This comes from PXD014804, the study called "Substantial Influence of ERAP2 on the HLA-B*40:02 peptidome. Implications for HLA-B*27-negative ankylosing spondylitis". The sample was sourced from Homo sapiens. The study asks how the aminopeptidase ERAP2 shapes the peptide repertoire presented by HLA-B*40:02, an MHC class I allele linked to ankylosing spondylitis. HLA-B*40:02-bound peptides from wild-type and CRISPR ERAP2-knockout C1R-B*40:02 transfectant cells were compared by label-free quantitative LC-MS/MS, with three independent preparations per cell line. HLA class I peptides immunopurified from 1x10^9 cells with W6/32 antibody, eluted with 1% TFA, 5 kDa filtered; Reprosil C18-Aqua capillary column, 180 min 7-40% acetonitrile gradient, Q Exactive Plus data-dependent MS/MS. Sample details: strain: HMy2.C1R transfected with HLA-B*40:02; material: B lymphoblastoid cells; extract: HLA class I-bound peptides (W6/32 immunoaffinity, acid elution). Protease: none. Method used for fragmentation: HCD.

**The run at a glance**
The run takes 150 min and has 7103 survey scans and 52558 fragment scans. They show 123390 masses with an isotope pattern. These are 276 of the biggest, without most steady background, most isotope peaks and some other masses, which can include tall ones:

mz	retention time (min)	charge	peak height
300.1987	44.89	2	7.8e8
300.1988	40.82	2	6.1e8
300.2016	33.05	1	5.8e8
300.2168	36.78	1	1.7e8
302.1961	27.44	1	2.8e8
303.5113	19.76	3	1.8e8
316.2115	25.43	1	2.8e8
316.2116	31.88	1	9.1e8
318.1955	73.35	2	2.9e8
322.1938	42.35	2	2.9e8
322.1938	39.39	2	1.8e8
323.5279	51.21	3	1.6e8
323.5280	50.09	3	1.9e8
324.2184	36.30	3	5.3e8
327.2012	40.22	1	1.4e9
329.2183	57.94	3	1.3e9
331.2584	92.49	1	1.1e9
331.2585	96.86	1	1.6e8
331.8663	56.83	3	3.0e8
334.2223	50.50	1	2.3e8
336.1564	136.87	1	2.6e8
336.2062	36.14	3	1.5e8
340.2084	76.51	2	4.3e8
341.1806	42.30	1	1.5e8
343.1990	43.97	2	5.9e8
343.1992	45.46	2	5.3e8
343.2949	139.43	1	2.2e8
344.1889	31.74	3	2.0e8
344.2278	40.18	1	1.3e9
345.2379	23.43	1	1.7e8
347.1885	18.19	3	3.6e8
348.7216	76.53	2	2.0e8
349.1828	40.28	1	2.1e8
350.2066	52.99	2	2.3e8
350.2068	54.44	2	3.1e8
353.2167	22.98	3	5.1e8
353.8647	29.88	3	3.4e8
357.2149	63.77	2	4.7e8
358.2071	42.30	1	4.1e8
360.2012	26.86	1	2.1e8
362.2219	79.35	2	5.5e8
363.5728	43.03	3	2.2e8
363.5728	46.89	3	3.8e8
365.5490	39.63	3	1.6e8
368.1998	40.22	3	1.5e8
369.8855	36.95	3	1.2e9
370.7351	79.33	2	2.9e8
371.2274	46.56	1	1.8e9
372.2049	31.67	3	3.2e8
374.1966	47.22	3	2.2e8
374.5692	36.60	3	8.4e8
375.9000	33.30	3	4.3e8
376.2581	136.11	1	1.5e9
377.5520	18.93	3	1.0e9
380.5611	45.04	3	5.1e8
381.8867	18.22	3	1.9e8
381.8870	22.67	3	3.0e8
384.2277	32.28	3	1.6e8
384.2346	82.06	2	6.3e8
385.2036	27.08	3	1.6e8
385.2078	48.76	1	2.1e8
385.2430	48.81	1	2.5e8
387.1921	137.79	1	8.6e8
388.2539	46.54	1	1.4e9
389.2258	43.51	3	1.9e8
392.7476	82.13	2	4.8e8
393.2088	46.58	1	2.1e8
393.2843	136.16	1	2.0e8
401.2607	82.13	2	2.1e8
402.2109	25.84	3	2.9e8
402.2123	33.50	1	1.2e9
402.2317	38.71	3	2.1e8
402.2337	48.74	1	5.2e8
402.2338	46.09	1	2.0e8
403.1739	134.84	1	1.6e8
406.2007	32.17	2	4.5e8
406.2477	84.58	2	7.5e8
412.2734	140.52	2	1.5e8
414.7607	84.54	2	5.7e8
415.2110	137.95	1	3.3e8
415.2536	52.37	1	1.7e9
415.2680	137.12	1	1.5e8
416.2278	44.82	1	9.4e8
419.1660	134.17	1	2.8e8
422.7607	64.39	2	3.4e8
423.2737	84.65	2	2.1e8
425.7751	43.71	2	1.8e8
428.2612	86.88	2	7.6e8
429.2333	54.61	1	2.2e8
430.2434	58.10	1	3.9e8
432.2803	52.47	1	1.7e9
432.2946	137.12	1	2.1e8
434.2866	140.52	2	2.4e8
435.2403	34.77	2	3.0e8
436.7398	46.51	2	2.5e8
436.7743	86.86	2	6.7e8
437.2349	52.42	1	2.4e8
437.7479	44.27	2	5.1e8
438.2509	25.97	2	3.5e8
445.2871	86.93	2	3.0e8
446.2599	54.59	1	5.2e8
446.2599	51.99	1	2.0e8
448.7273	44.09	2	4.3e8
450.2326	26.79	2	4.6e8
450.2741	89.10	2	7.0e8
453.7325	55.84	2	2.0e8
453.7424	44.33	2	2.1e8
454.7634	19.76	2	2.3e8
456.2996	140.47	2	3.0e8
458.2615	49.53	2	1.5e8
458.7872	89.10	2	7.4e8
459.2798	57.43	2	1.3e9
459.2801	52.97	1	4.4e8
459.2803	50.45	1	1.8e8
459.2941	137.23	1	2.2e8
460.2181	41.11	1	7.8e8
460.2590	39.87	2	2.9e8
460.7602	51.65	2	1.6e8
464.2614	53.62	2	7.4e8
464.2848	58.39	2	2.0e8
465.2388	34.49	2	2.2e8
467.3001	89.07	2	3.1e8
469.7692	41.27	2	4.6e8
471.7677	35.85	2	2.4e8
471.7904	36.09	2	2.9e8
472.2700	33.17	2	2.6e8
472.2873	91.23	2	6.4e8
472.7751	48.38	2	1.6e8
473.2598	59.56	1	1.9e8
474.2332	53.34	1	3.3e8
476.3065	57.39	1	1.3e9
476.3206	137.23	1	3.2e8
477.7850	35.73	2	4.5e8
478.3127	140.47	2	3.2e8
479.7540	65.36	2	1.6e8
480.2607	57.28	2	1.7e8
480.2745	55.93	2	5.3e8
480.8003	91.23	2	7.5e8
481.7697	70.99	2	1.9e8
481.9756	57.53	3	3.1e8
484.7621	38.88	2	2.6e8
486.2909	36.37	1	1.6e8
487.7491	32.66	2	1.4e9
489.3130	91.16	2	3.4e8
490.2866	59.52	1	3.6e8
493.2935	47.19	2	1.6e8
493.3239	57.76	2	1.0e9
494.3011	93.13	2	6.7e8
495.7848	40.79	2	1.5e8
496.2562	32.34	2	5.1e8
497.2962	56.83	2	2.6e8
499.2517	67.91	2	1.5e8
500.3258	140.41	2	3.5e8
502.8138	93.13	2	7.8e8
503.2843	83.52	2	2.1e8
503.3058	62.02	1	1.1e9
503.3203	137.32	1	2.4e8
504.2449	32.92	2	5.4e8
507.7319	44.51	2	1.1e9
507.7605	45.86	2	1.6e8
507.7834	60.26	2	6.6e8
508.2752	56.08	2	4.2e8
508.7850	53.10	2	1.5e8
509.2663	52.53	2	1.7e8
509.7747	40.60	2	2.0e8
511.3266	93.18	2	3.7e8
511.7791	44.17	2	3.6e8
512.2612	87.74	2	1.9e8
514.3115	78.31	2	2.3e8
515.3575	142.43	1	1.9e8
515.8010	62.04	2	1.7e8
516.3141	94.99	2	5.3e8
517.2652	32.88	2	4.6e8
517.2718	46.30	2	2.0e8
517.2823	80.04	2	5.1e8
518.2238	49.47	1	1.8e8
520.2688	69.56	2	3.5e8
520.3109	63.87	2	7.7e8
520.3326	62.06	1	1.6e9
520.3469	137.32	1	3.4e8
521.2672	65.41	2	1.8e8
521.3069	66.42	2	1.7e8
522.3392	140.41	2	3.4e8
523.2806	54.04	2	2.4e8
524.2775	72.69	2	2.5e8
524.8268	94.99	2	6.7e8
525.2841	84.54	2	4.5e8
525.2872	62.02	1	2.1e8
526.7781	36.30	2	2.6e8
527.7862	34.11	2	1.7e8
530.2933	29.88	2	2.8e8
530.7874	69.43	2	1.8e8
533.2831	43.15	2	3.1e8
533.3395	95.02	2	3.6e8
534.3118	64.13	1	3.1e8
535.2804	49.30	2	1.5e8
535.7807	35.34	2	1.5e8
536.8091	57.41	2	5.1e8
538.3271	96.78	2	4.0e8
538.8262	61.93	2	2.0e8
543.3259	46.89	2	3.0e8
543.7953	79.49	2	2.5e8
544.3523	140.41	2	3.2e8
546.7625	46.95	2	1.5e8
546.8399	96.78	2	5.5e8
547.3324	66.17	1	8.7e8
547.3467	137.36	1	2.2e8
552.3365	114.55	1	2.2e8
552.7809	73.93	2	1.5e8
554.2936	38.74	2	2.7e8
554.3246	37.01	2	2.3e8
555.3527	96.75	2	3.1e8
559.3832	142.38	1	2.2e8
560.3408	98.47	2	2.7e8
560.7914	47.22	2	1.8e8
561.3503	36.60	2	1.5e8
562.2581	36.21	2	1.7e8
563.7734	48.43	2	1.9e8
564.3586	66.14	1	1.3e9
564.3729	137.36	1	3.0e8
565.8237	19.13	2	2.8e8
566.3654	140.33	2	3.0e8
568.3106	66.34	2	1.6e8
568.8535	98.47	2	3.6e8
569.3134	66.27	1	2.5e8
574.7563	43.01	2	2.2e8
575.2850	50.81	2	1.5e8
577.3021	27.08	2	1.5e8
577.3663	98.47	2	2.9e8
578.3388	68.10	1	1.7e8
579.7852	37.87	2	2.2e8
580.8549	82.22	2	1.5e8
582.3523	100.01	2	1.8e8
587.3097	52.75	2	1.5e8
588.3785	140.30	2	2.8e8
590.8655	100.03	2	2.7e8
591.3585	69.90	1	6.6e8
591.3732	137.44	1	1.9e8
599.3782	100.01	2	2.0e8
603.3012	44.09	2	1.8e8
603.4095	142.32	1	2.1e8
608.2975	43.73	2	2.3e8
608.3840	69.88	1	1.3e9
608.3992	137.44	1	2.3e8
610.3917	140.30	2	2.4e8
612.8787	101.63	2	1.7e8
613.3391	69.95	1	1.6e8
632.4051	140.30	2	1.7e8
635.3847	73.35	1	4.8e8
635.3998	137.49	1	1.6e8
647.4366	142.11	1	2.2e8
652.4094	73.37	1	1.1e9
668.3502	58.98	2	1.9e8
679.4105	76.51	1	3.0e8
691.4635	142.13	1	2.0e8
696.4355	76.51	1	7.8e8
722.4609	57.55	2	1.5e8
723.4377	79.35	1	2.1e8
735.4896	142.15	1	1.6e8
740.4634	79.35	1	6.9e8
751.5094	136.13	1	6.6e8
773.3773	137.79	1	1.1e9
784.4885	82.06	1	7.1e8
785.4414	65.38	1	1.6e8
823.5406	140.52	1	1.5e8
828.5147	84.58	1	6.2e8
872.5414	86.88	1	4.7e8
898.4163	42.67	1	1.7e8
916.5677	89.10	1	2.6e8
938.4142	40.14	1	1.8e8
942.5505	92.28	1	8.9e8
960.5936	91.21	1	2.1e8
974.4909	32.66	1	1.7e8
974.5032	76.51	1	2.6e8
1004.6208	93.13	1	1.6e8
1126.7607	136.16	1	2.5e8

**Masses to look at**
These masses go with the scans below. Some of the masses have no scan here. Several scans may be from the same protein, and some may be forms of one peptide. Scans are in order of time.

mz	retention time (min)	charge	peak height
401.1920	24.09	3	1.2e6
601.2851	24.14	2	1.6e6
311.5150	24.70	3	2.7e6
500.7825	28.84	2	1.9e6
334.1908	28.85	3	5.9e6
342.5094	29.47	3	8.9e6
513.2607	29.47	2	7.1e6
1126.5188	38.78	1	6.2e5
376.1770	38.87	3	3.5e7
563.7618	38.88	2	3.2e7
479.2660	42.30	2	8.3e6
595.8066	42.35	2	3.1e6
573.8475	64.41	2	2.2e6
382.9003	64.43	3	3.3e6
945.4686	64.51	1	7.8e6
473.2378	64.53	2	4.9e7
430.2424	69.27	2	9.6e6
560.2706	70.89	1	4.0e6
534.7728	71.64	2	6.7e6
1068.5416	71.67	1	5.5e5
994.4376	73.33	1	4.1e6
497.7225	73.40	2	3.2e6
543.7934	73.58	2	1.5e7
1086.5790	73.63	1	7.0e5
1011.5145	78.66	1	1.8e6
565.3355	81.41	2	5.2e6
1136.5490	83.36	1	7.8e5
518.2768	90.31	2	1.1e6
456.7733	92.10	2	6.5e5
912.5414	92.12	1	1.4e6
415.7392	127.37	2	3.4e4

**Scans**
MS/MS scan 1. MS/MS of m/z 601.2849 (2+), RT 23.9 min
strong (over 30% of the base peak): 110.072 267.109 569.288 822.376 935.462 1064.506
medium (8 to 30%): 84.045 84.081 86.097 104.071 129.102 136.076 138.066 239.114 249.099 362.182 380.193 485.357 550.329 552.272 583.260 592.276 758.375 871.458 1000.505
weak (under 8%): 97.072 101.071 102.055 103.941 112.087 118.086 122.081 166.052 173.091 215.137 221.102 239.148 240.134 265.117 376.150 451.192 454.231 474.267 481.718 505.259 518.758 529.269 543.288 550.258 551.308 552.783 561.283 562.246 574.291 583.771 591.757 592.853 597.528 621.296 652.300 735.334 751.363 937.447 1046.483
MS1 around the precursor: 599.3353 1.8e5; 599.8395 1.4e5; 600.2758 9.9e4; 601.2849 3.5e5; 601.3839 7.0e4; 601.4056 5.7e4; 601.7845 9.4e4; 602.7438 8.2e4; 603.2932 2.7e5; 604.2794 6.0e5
Fragment annotation:
mz,ion
166.05,y1+
451.19,y3+
550.26,y4+
621.30,y5+
735.33,y6+
822.38,y7+
935.46,y8+
1064.51,y9+
267.11,b2+
380.19,b3+
652.30,b6+
751.36,b7+
454.23,b8++
518.76,b9++
758.38,y7-CH4SO+
871.46,y8-CH4SO+
1000.51,y9-CH4SO+
1046.48,y9-H2O+
249.10,b2-H2O+
362.18,b3-H2O+
239.11,a2+
592.28,precursor-H2O++
84.05,Imm-E-H2O
86.10,Imm-L/I
102.06,Imm-E
110.07,Imm-H
112.09,Imm-R-NH3
Proposed sequence: HEISNAVREM[Oxidation]
Confidence: almost certain, 99%
Source protein: Dehydrodolichyl diphosphate synthase complex subunit DHDDS (DHDDS, Q86SQ9)

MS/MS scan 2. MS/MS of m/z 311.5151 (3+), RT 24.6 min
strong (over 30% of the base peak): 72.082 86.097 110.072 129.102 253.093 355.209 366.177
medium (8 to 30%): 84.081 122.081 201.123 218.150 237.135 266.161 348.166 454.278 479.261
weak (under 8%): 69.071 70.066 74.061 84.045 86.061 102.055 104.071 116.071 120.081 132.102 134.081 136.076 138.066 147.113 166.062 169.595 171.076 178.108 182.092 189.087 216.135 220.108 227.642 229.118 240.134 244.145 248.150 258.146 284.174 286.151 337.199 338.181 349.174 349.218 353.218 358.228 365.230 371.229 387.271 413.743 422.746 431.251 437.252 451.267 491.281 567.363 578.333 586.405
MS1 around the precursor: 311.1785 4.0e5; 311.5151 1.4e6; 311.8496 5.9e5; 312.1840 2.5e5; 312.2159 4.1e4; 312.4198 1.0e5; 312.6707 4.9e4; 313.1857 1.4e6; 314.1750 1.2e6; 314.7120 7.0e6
Fragment annotation:
mz,ion
218.15,y2+
355.21,y3+
178.11,y3++
454.28,y4+
227.64,y4++
567.36,y5+
253.09,b2+
366.18,b3+
479.26,b4+
240.13,b4++
578.33,b5+
201.12,y2-NH3+
337.20,y3-H2O+
169.60,y3-NH3++
437.25,y4-NH3+
348.17,b3-H2O+
338.18,a3+
451.27,a4+
229.12,internal DL
237.14,internal VH
266.16,internal HK
365.23,internal VHK
72.08,Imm-V
84.08,Imm-K-NH3
86.10,Imm-L/I
110.07,Imm-H
Proposed sequence: HDLLVHKA
Confidence: almost certain, 99%
Source protein: Bifunctional apoptosis regulator (BFAR, Q9NZS9)

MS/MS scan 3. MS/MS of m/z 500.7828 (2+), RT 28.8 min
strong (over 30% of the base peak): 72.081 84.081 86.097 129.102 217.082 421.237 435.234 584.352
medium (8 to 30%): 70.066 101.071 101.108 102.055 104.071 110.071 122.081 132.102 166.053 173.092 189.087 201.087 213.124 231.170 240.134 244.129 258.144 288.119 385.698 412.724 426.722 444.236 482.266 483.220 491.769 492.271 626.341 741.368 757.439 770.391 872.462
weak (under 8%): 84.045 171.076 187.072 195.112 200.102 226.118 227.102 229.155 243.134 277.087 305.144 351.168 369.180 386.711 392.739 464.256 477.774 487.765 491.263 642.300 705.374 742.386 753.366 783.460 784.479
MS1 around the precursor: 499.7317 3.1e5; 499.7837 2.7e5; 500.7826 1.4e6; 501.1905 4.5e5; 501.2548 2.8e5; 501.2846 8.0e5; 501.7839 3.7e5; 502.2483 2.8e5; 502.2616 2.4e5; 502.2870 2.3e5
Fragment annotation:
mz,ion
132.10,y1+
231.17,y2+
482.27,y4+
757.44,y6+
872.46,y7+
244.13,b2+
770.39,b6+
385.70,b6++
435.23,b7++
226.12,b2-H2O+
227.10,b2-NH3+
753.37,b6-NH3+
426.72,b7-NH3++
101.11,a1+
491.77,precursor-H2O++
492.27,precursor-NH3++
72.08,Imm-V
84.08,Imm-K-NH3
86.10,Imm-L/I
110.07,Imm-H
Proposed sequence: KDFKNHVI
Confidence: almost certain, 98%
Source protein: Sorting nexin-1 (SNX1, Q13596)

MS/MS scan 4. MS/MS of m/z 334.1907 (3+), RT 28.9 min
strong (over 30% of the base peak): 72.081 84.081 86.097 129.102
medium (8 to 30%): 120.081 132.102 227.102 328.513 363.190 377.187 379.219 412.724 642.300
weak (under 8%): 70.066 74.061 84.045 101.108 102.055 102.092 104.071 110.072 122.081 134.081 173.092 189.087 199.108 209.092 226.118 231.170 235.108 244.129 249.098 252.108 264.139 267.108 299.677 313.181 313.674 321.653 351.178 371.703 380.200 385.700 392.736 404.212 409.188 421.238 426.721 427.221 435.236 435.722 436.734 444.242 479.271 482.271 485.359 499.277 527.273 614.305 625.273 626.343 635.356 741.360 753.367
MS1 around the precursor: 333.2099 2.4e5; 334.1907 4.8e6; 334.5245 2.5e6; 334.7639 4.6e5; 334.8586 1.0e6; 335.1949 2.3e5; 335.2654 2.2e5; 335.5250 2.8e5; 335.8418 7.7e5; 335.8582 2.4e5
The same neutral mass as scan 3, at another charge and at about the same time. Recurring here: scan 3's b2+, b6++, b7++, y1+, y2+ and y4+.
Fragment annotation:
mz,ion
132.10,y1+
231.17,y2+
482.27,y4+
379.22,y6++
436.73,y7++
244.13,b2+
385.70,b6++
435.24,b7++
226.12,b2-H2O+
227.10,b2-NH3+
753.37,b6-NH3+
377.19,b6-NH3++
426.72,b7-NH3++
101.11,a1+
328.51,precursor-NH3+++
252.11,internal NH
351.18,internal NHV
479.27,internal KNHV
527.27,internal FKNH
72.08,Imm-V
84.08,Imm-K-NH3
86.10,Imm-L/I
110.07,Imm-H
120.08,Imm-F
Proposed sequence: KDFKNHVI
Confidence: almost certain, 99%
Source protein: Sorting nexin-1 (SNX1, Q13596)

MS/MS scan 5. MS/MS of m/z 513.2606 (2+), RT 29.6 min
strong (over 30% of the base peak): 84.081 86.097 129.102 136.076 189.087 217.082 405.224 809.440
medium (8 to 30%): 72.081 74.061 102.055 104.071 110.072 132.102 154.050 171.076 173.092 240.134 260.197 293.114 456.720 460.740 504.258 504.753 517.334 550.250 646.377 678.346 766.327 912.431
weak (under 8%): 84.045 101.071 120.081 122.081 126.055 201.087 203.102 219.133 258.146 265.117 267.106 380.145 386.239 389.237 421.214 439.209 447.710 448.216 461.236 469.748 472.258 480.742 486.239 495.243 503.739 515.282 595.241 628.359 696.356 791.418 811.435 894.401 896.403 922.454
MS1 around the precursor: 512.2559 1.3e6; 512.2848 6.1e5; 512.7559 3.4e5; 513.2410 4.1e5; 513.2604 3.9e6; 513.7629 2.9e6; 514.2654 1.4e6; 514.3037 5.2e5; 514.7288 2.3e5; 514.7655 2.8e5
Fragment annotation:
mz,ion
132.10,y1+
260.20,y2+
389.24,y3+
517.33,y4+
646.38,y5+
809.44,y6+
405.22,y6++
469.75,y7++
217.08,b2+
380.15,b3+
766.33,b6+
447.71,b7++
460.74,y7-H2O++
461.24,y7-NH3++
189.09,a2+
504.26,precursor-H2O++
504.75,precursor-NH3++
240.13,internal EK-H2O
258.15,internal EK
265.12,internal EY-CO
293.11,internal EY
386.24,internal KEK
515.28,internal EKEK
550.25,internal EYEK
84.05,Imm-E-H2O
84.08,Imm-K-NH3
86.10,Imm-L/I
102.06,Imm-E
136.08,Imm-Y
Proposed sequence: SEYEKEKL
Confidence: almost certain, 99%
Source protein: 60 kDa heat shock protein, mitochondrial (HSPD1, P10809)

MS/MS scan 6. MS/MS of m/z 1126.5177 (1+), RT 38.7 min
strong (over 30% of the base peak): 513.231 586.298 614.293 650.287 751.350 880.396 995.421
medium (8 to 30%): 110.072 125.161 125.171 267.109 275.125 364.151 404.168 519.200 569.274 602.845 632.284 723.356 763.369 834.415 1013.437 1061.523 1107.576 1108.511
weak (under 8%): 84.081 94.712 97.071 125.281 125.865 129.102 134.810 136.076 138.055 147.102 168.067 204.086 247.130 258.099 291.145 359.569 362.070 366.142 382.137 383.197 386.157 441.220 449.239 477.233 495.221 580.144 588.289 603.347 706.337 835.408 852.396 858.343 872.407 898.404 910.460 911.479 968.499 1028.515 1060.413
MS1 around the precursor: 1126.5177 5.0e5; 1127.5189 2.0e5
Fragment annotation:
mz,ion
247.13,y2+
513.23,y4+
650.29,y5+
763.37,y6+
834.42,y7+
364.15,b3+
477.23,b4+
614.29,b5+
751.35,b6+
880.40,b7+
995.42,b8+
495.22,y4-H2O+
632.28,y5-H2O+
449.24,a4+
586.30,a5+
723.36,a6+
852.40,a7+
1108.51,precursor-H2O+
267.11,internal HE
275.13,internal HH
382.14,internal HED
386.16,internal HHE-H2O
404.17,internal HHE
110.07,Imm-H
136.08,Imm-Y
Proposed sequence: YEAIHHEDL
Confidence: almost certain, 99%
Source protein: Tyrosine-protein kinase HCK (HCK, P08631)

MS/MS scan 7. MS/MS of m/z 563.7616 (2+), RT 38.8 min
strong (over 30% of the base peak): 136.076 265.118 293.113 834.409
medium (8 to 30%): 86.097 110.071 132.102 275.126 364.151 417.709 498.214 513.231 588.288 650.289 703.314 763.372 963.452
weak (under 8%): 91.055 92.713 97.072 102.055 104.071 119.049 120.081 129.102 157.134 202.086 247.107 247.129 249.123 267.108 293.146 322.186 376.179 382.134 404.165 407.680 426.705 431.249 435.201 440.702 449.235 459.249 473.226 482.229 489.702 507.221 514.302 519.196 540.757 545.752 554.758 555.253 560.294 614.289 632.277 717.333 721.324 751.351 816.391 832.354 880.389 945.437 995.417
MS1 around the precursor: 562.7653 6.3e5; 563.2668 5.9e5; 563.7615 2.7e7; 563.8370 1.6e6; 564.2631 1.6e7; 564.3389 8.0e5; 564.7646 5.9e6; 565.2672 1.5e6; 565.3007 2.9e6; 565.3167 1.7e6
Same neutral mass as scan 6, in a different charge state and at about the same time. The peaks in common include that scan's b6+, b7+, b8+, y2+, y4+, y5+, y6+ and y7+.
Fragment annotation:
mz,ion
132.10,y1+
247.13,y2+
513.23,y4+
650.29,y5+
763.37,y6+
834.41,y7+
417.71,y7++
963.45,y8+
482.23,y8++
293.11,b2+
364.15,b3+
614.29,b5+
751.35,b6+
880.39,b7+
440.70,b7++
995.42,b8+
498.21,b8++
632.28,y5-H2O+
816.39,y7-H2O+
945.44,y8-H2O+
473.23,y8-H2O++
265.12,a2+
554.76,precursor-H2O++
555.25,precursor-NH3++
267.11,internal HE
275.13,internal HH
322.19,internal AIH
382.13,internal HED
404.17,internal HHE
459.25,internal AIHH
519.20,internal HHED
86.10,Imm-L/I
102.06,Imm-E
110.07,Imm-H
136.08,Imm-Y
Proposed sequence: YEAIHHEDL
Confidence: almost certain, 99%
Source protein: Tyrosine-protein kinase HCK (HCK, P08631)

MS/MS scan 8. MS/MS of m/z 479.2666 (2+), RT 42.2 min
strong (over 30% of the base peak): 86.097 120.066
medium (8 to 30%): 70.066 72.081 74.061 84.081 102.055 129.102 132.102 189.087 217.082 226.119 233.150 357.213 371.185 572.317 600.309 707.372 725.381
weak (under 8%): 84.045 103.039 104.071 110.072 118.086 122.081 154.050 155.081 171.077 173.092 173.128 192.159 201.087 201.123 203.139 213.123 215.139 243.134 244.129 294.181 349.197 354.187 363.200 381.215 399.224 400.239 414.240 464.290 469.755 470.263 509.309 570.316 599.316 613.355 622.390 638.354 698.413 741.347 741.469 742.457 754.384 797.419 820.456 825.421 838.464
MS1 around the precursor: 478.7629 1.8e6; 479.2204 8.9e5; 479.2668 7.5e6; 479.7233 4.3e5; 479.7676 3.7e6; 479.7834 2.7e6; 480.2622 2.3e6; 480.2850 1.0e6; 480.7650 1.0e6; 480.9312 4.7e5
Fragment annotation:
mz,ion
120.07,y1+
233.15,y2+
613.36,y6+
217.08,b2+
638.35,b6+
725.38,b7+
363.20,b7++
838.46,b8+
102.06,y1-H2O+
215.14,y2-H2O+
707.37,b7-H2O+
354.19,b7-H2O++
820.46,b8-H2O+
189.09,a2+
470.26,precursor-H2O++
173.13,internal SI-CO
201.12,internal SI
294.18,internal PPV
381.22,internal PPVS
70.07,Imm-P
72.08,Imm-V
74.06,Imm-T
84.05,Imm-E-H2O
84.08,Imm-K-NH3
86.10,Imm-L/I
Proposed sequence: SEKPPVSIT
Confidence: almost certain, 98%
Source protein: Glycerophosphocholine phosphodiesterase GPCPD1 (GPCPD1, Q9NPB8)

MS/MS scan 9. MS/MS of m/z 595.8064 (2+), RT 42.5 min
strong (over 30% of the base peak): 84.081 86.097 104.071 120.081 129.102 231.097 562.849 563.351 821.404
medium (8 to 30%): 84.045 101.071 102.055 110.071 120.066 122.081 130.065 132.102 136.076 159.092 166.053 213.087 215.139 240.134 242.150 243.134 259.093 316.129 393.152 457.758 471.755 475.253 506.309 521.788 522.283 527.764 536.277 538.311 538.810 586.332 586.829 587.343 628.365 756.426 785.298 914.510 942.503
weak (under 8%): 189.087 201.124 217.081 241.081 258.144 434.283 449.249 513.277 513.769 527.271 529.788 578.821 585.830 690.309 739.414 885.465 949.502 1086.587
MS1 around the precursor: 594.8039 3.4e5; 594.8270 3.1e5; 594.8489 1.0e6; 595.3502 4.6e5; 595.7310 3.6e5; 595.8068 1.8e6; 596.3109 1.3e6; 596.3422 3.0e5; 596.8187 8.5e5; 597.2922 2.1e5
Fragment annotation:
mz,ion
120.07,y1+
258.14,b2+
628.37,b5+
756.43,b6+
942.50,b7+
471.76,b7++
536.28,b8++
102.06,y1-H2O+
231.10,y2-H2O+
240.13,b2-H2O+
527.27,b8-H2O++
527.76,b8-NH3++
914.51,a7+
84.05,Imm-E-H2O
84.08,Imm-K-NH3
86.10,Imm-L/I
101.07,Imm-Q
159.09,Imm-W
Proposed sequence: KEKEIQWET
Confidence: almost certain, 99%
Source protein: Oxysterol-binding protein-related protein 9 (OSBPL9, Q96SU4)

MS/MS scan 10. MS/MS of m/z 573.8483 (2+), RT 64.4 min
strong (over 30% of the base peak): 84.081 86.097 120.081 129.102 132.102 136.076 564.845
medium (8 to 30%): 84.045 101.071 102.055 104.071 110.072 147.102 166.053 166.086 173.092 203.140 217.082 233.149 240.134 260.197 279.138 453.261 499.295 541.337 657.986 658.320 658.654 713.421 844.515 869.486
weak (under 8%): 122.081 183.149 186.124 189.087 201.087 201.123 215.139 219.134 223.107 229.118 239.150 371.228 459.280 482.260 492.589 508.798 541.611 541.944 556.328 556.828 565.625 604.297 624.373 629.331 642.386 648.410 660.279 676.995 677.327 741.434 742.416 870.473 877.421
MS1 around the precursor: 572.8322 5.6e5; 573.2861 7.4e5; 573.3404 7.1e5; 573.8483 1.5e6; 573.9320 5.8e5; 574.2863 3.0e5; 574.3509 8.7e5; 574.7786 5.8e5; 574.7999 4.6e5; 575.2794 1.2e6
Fragment annotation:
mz,ion
132.10,y1+
260.20,y2+
648.41,y5+
499.30,b4+
371.23,y3-NH3+
482.26,b4-NH3+
629.33,b5-NH3+
741.43,b6-H2O+
742.42,b6-NH3+
869.49,b7-H2O+
870.47,b7-NH3+
101.07,a1+
564.85,precursor-H2O++
84.05,Imm-E-H2O
84.08,Imm-K-NH3
86.10,Imm-L/I
102.06,Imm-E
120.08,Imm-F
Proposed sequence: QEKLFIQKL
Confidence: highly likely, 85%
Source protein: Serine/threonine-protein phosphatase 2A 56 kDa regulatory subunit gamma isoform (PPP2R5C, Q13362)

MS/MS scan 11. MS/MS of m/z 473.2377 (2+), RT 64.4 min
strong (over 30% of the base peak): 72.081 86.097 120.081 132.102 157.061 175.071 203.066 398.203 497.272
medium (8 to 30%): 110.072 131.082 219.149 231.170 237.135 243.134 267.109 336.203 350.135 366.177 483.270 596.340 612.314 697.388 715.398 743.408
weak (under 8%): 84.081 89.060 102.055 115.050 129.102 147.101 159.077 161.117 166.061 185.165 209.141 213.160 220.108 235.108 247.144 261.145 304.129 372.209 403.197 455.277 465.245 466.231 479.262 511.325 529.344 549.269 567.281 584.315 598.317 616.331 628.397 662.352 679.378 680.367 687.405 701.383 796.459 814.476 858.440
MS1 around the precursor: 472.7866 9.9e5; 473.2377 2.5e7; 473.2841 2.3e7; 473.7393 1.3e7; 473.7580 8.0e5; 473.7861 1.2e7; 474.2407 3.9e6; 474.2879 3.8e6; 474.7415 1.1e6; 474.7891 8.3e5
Fragment annotation:
mz,ion
132.10,y1+
261.15,y2+
398.20,y3+
497.27,y4+
596.34,y5+
743.41,y6+
372.21,y6++
858.44,y7+
203.07,b2+
350.14,b3+
243.13,y2-H2O+
479.26,y4-H2O+
175.07,a2+
209.14,internal VH-CO
219.15,internal FV-CO
237.14,internal VH
247.14,internal FV
267.11,internal HE
336.20,internal VVH
366.18,internal VHE
465.25,internal VVHE
483.27,internal FVVH
72.08,Imm-V
86.10,Imm-L/I
102.06,Imm-E
110.07,Imm-H
120.08,Imm-F
Proposed sequence: SDFVVHEI
Confidence: almost certain, 99%
Source protein: Pseudouridylate synthase 7 homolog (PUS7, Q96PZ0)

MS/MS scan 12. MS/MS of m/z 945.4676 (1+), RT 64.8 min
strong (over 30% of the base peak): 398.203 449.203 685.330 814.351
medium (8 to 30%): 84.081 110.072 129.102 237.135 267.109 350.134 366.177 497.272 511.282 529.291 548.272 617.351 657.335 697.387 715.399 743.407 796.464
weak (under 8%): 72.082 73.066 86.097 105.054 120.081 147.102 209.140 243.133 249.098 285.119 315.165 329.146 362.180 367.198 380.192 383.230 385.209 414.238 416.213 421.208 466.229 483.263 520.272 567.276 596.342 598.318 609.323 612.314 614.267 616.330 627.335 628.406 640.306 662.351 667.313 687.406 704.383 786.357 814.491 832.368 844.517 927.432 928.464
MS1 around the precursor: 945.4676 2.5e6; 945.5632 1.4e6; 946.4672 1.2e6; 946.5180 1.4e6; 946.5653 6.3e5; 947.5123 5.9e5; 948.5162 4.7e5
The same neutral mass as scan 11, in a different charge state and at about the same time. Recurring here: scan 11's b3+, y3+, y4+, y5+ and y6+.
Fragment annotation:
mz,ion
398.20,y3+
497.27,y4+
596.34,y5+
743.41,y6+
350.13,b3+
449.20,b4+
548.27,b5+
685.33,b6+
243.13,y2-H2O+
380.19,y3-H2O+
421.21,a4+
657.34,a6+
209.14,internal VH-CO
237.14,internal VH
249.10,internal HE-H2O
267.11,internal HE
366.18,internal VHE
72.08,Imm-V
86.10,Imm-L/I
110.07,Imm-H
120.08,Imm-F
Proposed sequence: SDFVVHEI
Confidence: almost certain, 99%
Source protein: Pseudouridylate synthase 7 homolog (PUS7, Q96PZ0)

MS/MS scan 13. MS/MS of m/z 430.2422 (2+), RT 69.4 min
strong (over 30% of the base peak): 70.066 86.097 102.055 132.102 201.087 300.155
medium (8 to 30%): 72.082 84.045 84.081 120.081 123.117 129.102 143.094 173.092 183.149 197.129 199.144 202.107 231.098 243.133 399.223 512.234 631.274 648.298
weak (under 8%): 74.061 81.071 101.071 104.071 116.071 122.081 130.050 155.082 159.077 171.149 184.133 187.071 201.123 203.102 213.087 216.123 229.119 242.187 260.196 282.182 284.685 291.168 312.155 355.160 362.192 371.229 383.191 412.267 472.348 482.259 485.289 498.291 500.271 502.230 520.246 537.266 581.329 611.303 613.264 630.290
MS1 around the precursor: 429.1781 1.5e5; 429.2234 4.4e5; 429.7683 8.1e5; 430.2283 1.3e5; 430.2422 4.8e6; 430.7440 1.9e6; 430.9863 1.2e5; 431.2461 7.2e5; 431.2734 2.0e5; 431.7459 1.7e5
Fragment annotation:
mz,ion
132.10,y1+
362.19,y3+
201.09,b2+
300.16,b3+
399.22,b4+
498.29,b5+
243.13,y2-H2O+
581.33,b6-H2O+
173.09,a2+
371.23,a4+
171.15,internal VV-CO
199.14,internal VV
201.12,internal VT
203.10,internal TE-CO
213.09,internal TE-H2O
229.12,internal EV
231.10,internal TE
72.08,Imm-V
74.06,Imm-T
84.05,Imm-E-H2O
86.10,Imm-L/I
102.06,Imm-E
Proposed sequence: AEVVVTEI
Confidence: highly likely, 95%
Source protein: 60 kDa heat shock protein, mitochondrial (HSPD1, P10809)

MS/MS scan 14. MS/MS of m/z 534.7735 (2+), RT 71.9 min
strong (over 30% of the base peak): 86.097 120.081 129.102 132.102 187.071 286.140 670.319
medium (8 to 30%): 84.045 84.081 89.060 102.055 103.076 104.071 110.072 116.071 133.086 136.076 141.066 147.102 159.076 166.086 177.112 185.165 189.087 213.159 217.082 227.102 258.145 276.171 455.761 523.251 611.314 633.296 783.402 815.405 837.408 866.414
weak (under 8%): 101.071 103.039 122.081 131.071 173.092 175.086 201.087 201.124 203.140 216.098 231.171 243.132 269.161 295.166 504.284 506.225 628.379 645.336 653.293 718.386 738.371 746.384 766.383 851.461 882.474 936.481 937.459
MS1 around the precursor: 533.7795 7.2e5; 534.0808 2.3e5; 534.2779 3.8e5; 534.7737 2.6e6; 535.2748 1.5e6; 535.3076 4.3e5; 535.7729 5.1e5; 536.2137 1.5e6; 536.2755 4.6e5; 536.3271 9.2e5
Fragment annotation:
mz,ion
166.09,y1+
523.25,y4+
670.32,y5+
783.40,y6+
882.47,y7+
187.07,b2+
286.14,b3+
506.23,y4-NH3+
653.29,y5-NH3+
766.38,y6-NH3+
159.08,a2+
258.15,a3+
185.17,internal VI-CO
213.16,internal VI
276.17,internal FK
504.28,internal IFKD
84.05,Imm-E-H2O
84.08,Imm-K-NH3
86.10,Imm-L/I
102.06,Imm-E
120.08,Imm-F
Proposed sequence: GEVIFKDNF
Confidence: almost certain, 99%
Source protein: BBSome complex member BBS2 (BBS2, Q9BXC9)

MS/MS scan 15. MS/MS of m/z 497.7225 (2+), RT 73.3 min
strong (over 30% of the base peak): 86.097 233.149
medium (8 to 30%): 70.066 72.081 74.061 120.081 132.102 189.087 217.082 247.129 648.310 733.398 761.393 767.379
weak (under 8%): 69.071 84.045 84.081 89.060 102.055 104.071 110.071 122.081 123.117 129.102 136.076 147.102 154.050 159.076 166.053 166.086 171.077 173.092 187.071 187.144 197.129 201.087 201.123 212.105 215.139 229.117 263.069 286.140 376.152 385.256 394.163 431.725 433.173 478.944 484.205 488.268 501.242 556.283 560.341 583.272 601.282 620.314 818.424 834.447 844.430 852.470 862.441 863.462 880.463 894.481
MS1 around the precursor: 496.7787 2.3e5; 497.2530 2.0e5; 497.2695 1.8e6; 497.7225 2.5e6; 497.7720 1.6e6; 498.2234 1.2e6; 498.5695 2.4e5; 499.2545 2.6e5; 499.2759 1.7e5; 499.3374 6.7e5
Fragment annotation:
mz,ion
132.10,y1+
247.13,y2+
394.16,y3+
217.08,b2+
601.28,b6+
229.12,y2-H2O+
376.15,y3-H2O+
583.27,b6-H2O+
189.09,a2+
286.14,internal DGL
433.17,internal DGLM[Oxidation]
72.08,Imm-V
84.05,Imm-E-H2O
86.10,Imm-L/I
102.06,Imm-E
Proposed sequence: SEVDGLM[Oxidation]DL
Confidence: highly likely, 95%
Source protein: Dehydrodolichyl diphosphate synthase complex subunit DHDDS (DHDDS, Q86SQ9)

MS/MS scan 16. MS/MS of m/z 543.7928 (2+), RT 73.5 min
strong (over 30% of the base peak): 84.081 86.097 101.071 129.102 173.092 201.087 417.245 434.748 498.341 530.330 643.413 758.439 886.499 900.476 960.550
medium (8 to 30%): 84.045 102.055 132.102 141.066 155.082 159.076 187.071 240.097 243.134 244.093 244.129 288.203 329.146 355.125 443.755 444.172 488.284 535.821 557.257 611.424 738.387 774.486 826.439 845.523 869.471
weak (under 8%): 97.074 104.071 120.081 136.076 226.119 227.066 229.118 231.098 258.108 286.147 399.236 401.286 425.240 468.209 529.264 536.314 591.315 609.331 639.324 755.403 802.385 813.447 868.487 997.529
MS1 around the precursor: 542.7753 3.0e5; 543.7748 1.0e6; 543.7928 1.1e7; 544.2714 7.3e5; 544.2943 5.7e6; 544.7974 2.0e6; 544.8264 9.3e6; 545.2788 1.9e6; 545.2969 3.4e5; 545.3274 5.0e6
Fragment annotation:
mz,ion
132.10,y1+
417.25,y3+
530.33,y4+
643.41,y5+
758.44,y6+
886.50,y7+
443.76,y7++
201.09,b2+
329.15,b3+
444.17,b4+
557.26,b5+
826.44,b7+
243.13,y2-H2O+
399.24,y3-H2O+
868.49,y7-H2O+
869.47,y7-NH3+
434.75,y7-H2O++
997.53,y8-H2O+
173.09,a2+
529.26,a5+
229.12,internal DL
240.10,internal EQ-H2O
244.09,internal QD
258.11,internal EQ
84.05,Imm-E-H2O
86.10,Imm-L/I
101.07,Imm-Q
102.06,Imm-E
Proposed sequence: AEQDLIREL
Confidence: almost certain, 99%
Source protein: BBSome complex member BBS2 (BBS2, Q9BXC9)

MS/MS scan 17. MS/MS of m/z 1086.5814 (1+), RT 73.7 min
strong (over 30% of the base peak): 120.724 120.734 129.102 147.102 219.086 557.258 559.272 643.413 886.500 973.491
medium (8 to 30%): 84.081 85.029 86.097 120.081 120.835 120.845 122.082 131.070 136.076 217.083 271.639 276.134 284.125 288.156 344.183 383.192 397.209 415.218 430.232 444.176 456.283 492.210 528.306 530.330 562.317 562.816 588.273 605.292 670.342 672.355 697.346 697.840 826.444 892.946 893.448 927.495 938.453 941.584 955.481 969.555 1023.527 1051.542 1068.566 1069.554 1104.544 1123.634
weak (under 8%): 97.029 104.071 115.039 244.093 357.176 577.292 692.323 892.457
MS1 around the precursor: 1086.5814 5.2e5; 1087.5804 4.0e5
Same neutral mass as scan 16, in a different charge state and at about the same time. Shared peaks include that scan's b4+, b5+, b7+, y4+, y5+ and y7+.
Fragment annotation:
mz,ion
530.33,y4+
643.41,y5+
886.50,y7+
444.18,b4+
557.26,b5+
670.34,b6+
826.44,b7+
955.48,b8+
938.45,b8-NH3+
927.50,a8+
1068.57,precursor-H2O+
1069.55,precursor-NH3+
357.18,internal QDL
86.10,Imm-L/I
Proposed sequence: AEQDLIREL
Confidence: almost certain, 99%
Source protein: BBSome complex member BBS2 (BBS2, Q9BXC9)

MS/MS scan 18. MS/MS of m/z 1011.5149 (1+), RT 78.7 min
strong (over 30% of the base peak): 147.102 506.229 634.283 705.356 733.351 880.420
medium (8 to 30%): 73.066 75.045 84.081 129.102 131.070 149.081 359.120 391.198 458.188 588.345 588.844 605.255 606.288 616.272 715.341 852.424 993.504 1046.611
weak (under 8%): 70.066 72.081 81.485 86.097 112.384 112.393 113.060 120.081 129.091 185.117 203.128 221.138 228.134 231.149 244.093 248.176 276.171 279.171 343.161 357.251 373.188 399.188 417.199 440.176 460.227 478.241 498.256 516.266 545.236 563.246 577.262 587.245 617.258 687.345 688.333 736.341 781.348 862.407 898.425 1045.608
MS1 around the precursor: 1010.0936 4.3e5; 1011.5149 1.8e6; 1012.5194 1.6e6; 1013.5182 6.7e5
Fragment annotation:
mz,ion
279.17,y2+
276.17,b2+
391.20,b3+
506.23,b4+
563.25,b5+
634.28,b6+
733.35,b7+
880.42,b8+
545.24,b5-H2O+
616.27,b6-H2O+
617.26,b6-NH3+
715.34,b7-H2O+
862.41,b8-H2O+
248.18,a2+
606.29,a6+
705.36,a7+
852.42,a8+
993.50,precursor-H2O+
228.13,internal GAV
244.09,internal DGA
343.16,internal DGAV
359.12,internal DDGA
72.08,Imm-V
84.08,Imm-K-NH3
86.10,Imm-L/I
120.08,Imm-F
Proposed sequence: KFDDGAVFL
Confidence: almost certain, 99%
Source protein: Protein phosphatase 1 regulatory subunit 12A (PPP1R12A, O14974)

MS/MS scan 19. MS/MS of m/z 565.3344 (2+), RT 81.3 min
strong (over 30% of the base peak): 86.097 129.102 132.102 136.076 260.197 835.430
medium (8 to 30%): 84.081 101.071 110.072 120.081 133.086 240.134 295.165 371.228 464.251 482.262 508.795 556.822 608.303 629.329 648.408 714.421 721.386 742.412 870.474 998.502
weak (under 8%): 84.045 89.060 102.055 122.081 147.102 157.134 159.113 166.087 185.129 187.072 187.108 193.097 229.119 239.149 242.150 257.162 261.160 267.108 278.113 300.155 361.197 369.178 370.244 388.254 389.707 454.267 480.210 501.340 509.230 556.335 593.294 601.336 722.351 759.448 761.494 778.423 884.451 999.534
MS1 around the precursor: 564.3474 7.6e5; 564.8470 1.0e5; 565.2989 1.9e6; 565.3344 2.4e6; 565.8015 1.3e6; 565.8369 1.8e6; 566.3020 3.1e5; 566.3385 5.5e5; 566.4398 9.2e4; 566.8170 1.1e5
Relative to scan 10, this peptide measures about 17.03 Da lighter. Recurring here: scan 10's y1+, y2+ and y5+. Moved by the same mass: scan 10's b4+ to 482.26.
Fragment annotation:
mz,ion
132.10,y1+
260.20,y2+
388.25,y3+
501.34,y4+
648.41,y5+
761.49,y6+
369.18,b3+
482.26,b4+
629.33,b5+
742.41,b6+
870.47,b7+
370.24,y3-H2O+
371.23,y3-NH3+
464.25,b4-H2O+
84.05,a1+
454.27,a4+
601.34,a5+
714.42,a6+
556.82,precursor-NH3++
84.08,Imm-K-NH3
86.10,Imm-L/I
101.07,Imm-Q
102.06,Imm-E
120.08,Imm-F
Proposed sequence: [Gln->pyro-Glu]-QEKLFIQKL
Confidence: almost certain, 99%
Source protein: Serine/threonine-protein phosphatase 2A 56 kDa regulatory subunit gamma isoform (PPP2R5C, Q13362)

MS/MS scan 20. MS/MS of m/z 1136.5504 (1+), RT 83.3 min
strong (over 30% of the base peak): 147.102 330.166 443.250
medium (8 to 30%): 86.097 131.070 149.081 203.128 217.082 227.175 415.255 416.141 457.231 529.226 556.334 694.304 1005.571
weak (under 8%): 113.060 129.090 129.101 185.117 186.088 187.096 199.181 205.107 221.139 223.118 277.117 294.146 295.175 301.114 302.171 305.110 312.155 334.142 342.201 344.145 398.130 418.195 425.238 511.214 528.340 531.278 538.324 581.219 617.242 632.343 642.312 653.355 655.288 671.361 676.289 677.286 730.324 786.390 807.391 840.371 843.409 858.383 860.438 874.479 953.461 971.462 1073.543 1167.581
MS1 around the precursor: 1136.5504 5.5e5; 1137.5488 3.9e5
Fragment annotation:
mz,ion
294.15,y2+
581.22,y5+
694.30,y6+
807.39,y7+
217.08,b2+
330.17,b3+
443.25,b4+
556.33,b5+
671.36,b6+
786.39,b7+
843.41,b8+
971.46,b9+
676.29,y6-H2O+
538.32,b5-H2O+
653.36,b6-H2O+
953.46,b9-H2O+
302.17,a3+
415.26,a4+
528.34,a5+
186.09,internal GQ
199.18,internal II-CO
227.18,internal II
301.11,internal DGQ
342.20,internal IID
344.15,internal IDD
416.14,internal DDGQ
457.23,internal IIDD
86.10,Imm-L/I
Proposed sequence: SEIIIDDGQF
Confidence: almost certain, 99%
Source protein: Glycerophosphocholine phosphodiesterase GPCPD1 (GPCPD1, Q9NPB8)

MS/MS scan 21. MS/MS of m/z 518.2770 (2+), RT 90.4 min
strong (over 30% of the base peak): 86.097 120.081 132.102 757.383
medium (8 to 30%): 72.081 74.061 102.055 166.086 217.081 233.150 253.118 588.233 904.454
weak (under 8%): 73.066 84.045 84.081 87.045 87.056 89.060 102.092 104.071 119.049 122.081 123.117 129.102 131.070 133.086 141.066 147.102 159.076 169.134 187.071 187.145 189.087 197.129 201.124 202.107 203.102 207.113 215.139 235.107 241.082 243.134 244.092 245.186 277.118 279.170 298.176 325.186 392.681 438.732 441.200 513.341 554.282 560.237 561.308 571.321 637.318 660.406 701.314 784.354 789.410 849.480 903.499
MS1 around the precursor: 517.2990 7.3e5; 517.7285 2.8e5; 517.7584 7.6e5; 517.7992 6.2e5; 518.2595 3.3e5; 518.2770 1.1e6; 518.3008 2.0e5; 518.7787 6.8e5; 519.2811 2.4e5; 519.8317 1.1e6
Fragment annotation:
mz,ion
132.10,y1+
279.17,y2+
849.48,y7+
187.07,b2+
757.38,b7+
904.45,b8+
159.08,a2+
201.12,internal LS
72.08,Imm-V
84.05,Imm-E-H2O
86.10,Imm-L/I
102.06,Imm-E
120.08,Imm-F
Proposed sequence: GEVRLSDFL
Confidence: more likely than not, 70%
Source protein: Dehydrodolichyl diphosphate synthase complex subunit DHDDS (DHDDS, Q86SQ9), if the peptide is right

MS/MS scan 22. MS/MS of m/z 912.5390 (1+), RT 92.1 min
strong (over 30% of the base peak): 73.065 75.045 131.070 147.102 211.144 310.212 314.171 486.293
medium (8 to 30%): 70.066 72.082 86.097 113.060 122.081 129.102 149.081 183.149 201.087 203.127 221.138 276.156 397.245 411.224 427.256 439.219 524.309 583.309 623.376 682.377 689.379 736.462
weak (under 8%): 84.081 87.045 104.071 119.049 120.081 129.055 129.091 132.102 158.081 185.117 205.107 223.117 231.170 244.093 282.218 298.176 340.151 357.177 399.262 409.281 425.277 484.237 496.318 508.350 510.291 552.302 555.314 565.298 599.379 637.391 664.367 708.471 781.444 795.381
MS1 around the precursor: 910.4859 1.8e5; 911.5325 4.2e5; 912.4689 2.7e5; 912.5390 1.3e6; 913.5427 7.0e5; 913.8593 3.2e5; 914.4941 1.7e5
Fragment annotation:
mz,ion
276.16,y3+
486.29,y5+
599.38,y6+
201.09,b2+
314.17,b3+
427.26,b4+
524.31,b5+
637.39,b6+
736.46,b7+
399.26,a4+
708.47,a7+
310.21,internal PLV
397.25,internal PLVS
70.07,Imm-P
72.08,Imm-V
86.10,Imm-L/I
Proposed sequence: AELLPLVSA
Confidence: almost certain, 99%
Source protein: Tubulin epsilon and delta complex protein 2 (TEDC2, Q7L2K0)

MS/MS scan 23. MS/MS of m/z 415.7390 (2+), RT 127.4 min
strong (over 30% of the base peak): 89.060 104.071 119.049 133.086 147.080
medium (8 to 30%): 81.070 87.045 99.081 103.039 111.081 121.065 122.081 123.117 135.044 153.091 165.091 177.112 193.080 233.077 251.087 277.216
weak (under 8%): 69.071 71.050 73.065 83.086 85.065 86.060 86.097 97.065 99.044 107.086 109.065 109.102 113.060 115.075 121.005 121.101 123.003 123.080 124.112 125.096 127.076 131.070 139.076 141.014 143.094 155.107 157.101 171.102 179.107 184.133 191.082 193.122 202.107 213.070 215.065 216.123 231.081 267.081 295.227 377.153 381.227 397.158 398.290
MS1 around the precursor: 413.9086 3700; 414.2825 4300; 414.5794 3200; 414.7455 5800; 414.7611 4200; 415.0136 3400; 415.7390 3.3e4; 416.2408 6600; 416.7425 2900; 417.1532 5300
Fragment annotation: no ion series assigned
Proposed sequence: no confident match

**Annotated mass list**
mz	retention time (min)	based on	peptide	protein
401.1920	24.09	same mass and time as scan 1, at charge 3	HEISNAVREM[Oxidation]	DHDDS
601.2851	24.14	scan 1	HEISNAVREM[Oxidation]	DHDDS
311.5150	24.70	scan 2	HDLLVHKA	BFAR
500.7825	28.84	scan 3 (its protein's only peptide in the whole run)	KDFKNHVI	SNX1 (rests on one peptide)
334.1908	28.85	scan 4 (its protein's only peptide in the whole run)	KDFKNHVI	SNX1 (rests on one peptide)
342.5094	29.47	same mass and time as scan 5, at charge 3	SEYEKEKL	HSPD1
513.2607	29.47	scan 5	SEYEKEKL	HSPD1
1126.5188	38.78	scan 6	YEAIHHEDL	HCK
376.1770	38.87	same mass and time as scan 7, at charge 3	YEAIHHEDL	HCK
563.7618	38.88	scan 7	YEAIHHEDL	HCK
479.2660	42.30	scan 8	SEKPPVSIT	GPCPD1
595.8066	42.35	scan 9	KEKEIQWET	OSBPL9
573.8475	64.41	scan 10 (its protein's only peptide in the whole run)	QEKLFIQKL	PPP2R5C (rests on one peptide)
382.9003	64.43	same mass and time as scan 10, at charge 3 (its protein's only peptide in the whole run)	QEKLFIQKL	PPP2R5C (rests on one peptide)
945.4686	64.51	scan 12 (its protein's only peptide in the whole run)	SDFVVHEI	PUS7 (rests on one peptide)
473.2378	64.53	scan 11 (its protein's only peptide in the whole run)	SDFVVHEI	PUS7 (rests on one peptide)
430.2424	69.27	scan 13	AEVVVTEI	HSPD1
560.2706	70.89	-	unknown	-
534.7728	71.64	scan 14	GEVIFKDNF	BBS2
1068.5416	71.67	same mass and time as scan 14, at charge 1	GEVIFKDNF	BBS2
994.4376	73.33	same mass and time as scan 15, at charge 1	SEVDGLM[Oxidation]DL	DHDDS
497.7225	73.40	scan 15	SEVDGLM[Oxidation]DL	DHDDS
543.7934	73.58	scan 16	AEQDLIREL	BBS2
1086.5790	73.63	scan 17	AEQDLIREL	BBS2
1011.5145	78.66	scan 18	KFDDGAVFL	PPP1R12A
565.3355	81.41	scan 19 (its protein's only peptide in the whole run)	[Gln->pyro-Glu]-QEKLFIQKL	PPP2R5C (rests on one peptide)
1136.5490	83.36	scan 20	SEIIIDDGQF	GPCPD1
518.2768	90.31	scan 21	GEVRLSDFL (uncertain)	DHDDS, if the peptide is right
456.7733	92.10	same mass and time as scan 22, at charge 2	AELLPLVSA	TEDC2
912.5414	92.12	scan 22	AELLPLVSA	TEDC2
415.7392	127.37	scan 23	unknown	-

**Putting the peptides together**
- Scans 1 and 15: 2 peptides of Dehydrodolichyl diphosphate synthase complex subunit DHDDS (DHDDS, Q86SQ9). These scans cover residues 88-96 and 160-169 of its 333 residues. Scan 21 may belong here too.
- Scans 5 and 13: 2 peptides of 60 kDa heat shock protein, mitochondrial (HSPD1, P10809). These scans cover residues 383-390 and 542-549 of its 573 residues.
- Scans 8 and 20: 2 peptides of Glycerophosphocholine phosphodiesterase GPCPD1 (GPCPD1, Q9NPB8). These scans cover residues 104-113 and 140-148 of its 672 residues.
- Scans 14, 16 and 17: 2 peptides of BBSome complex member BBS2 (BBS2, Q9BXC9). These scans cover residues 277-285 and 333-341 of its 721 residues.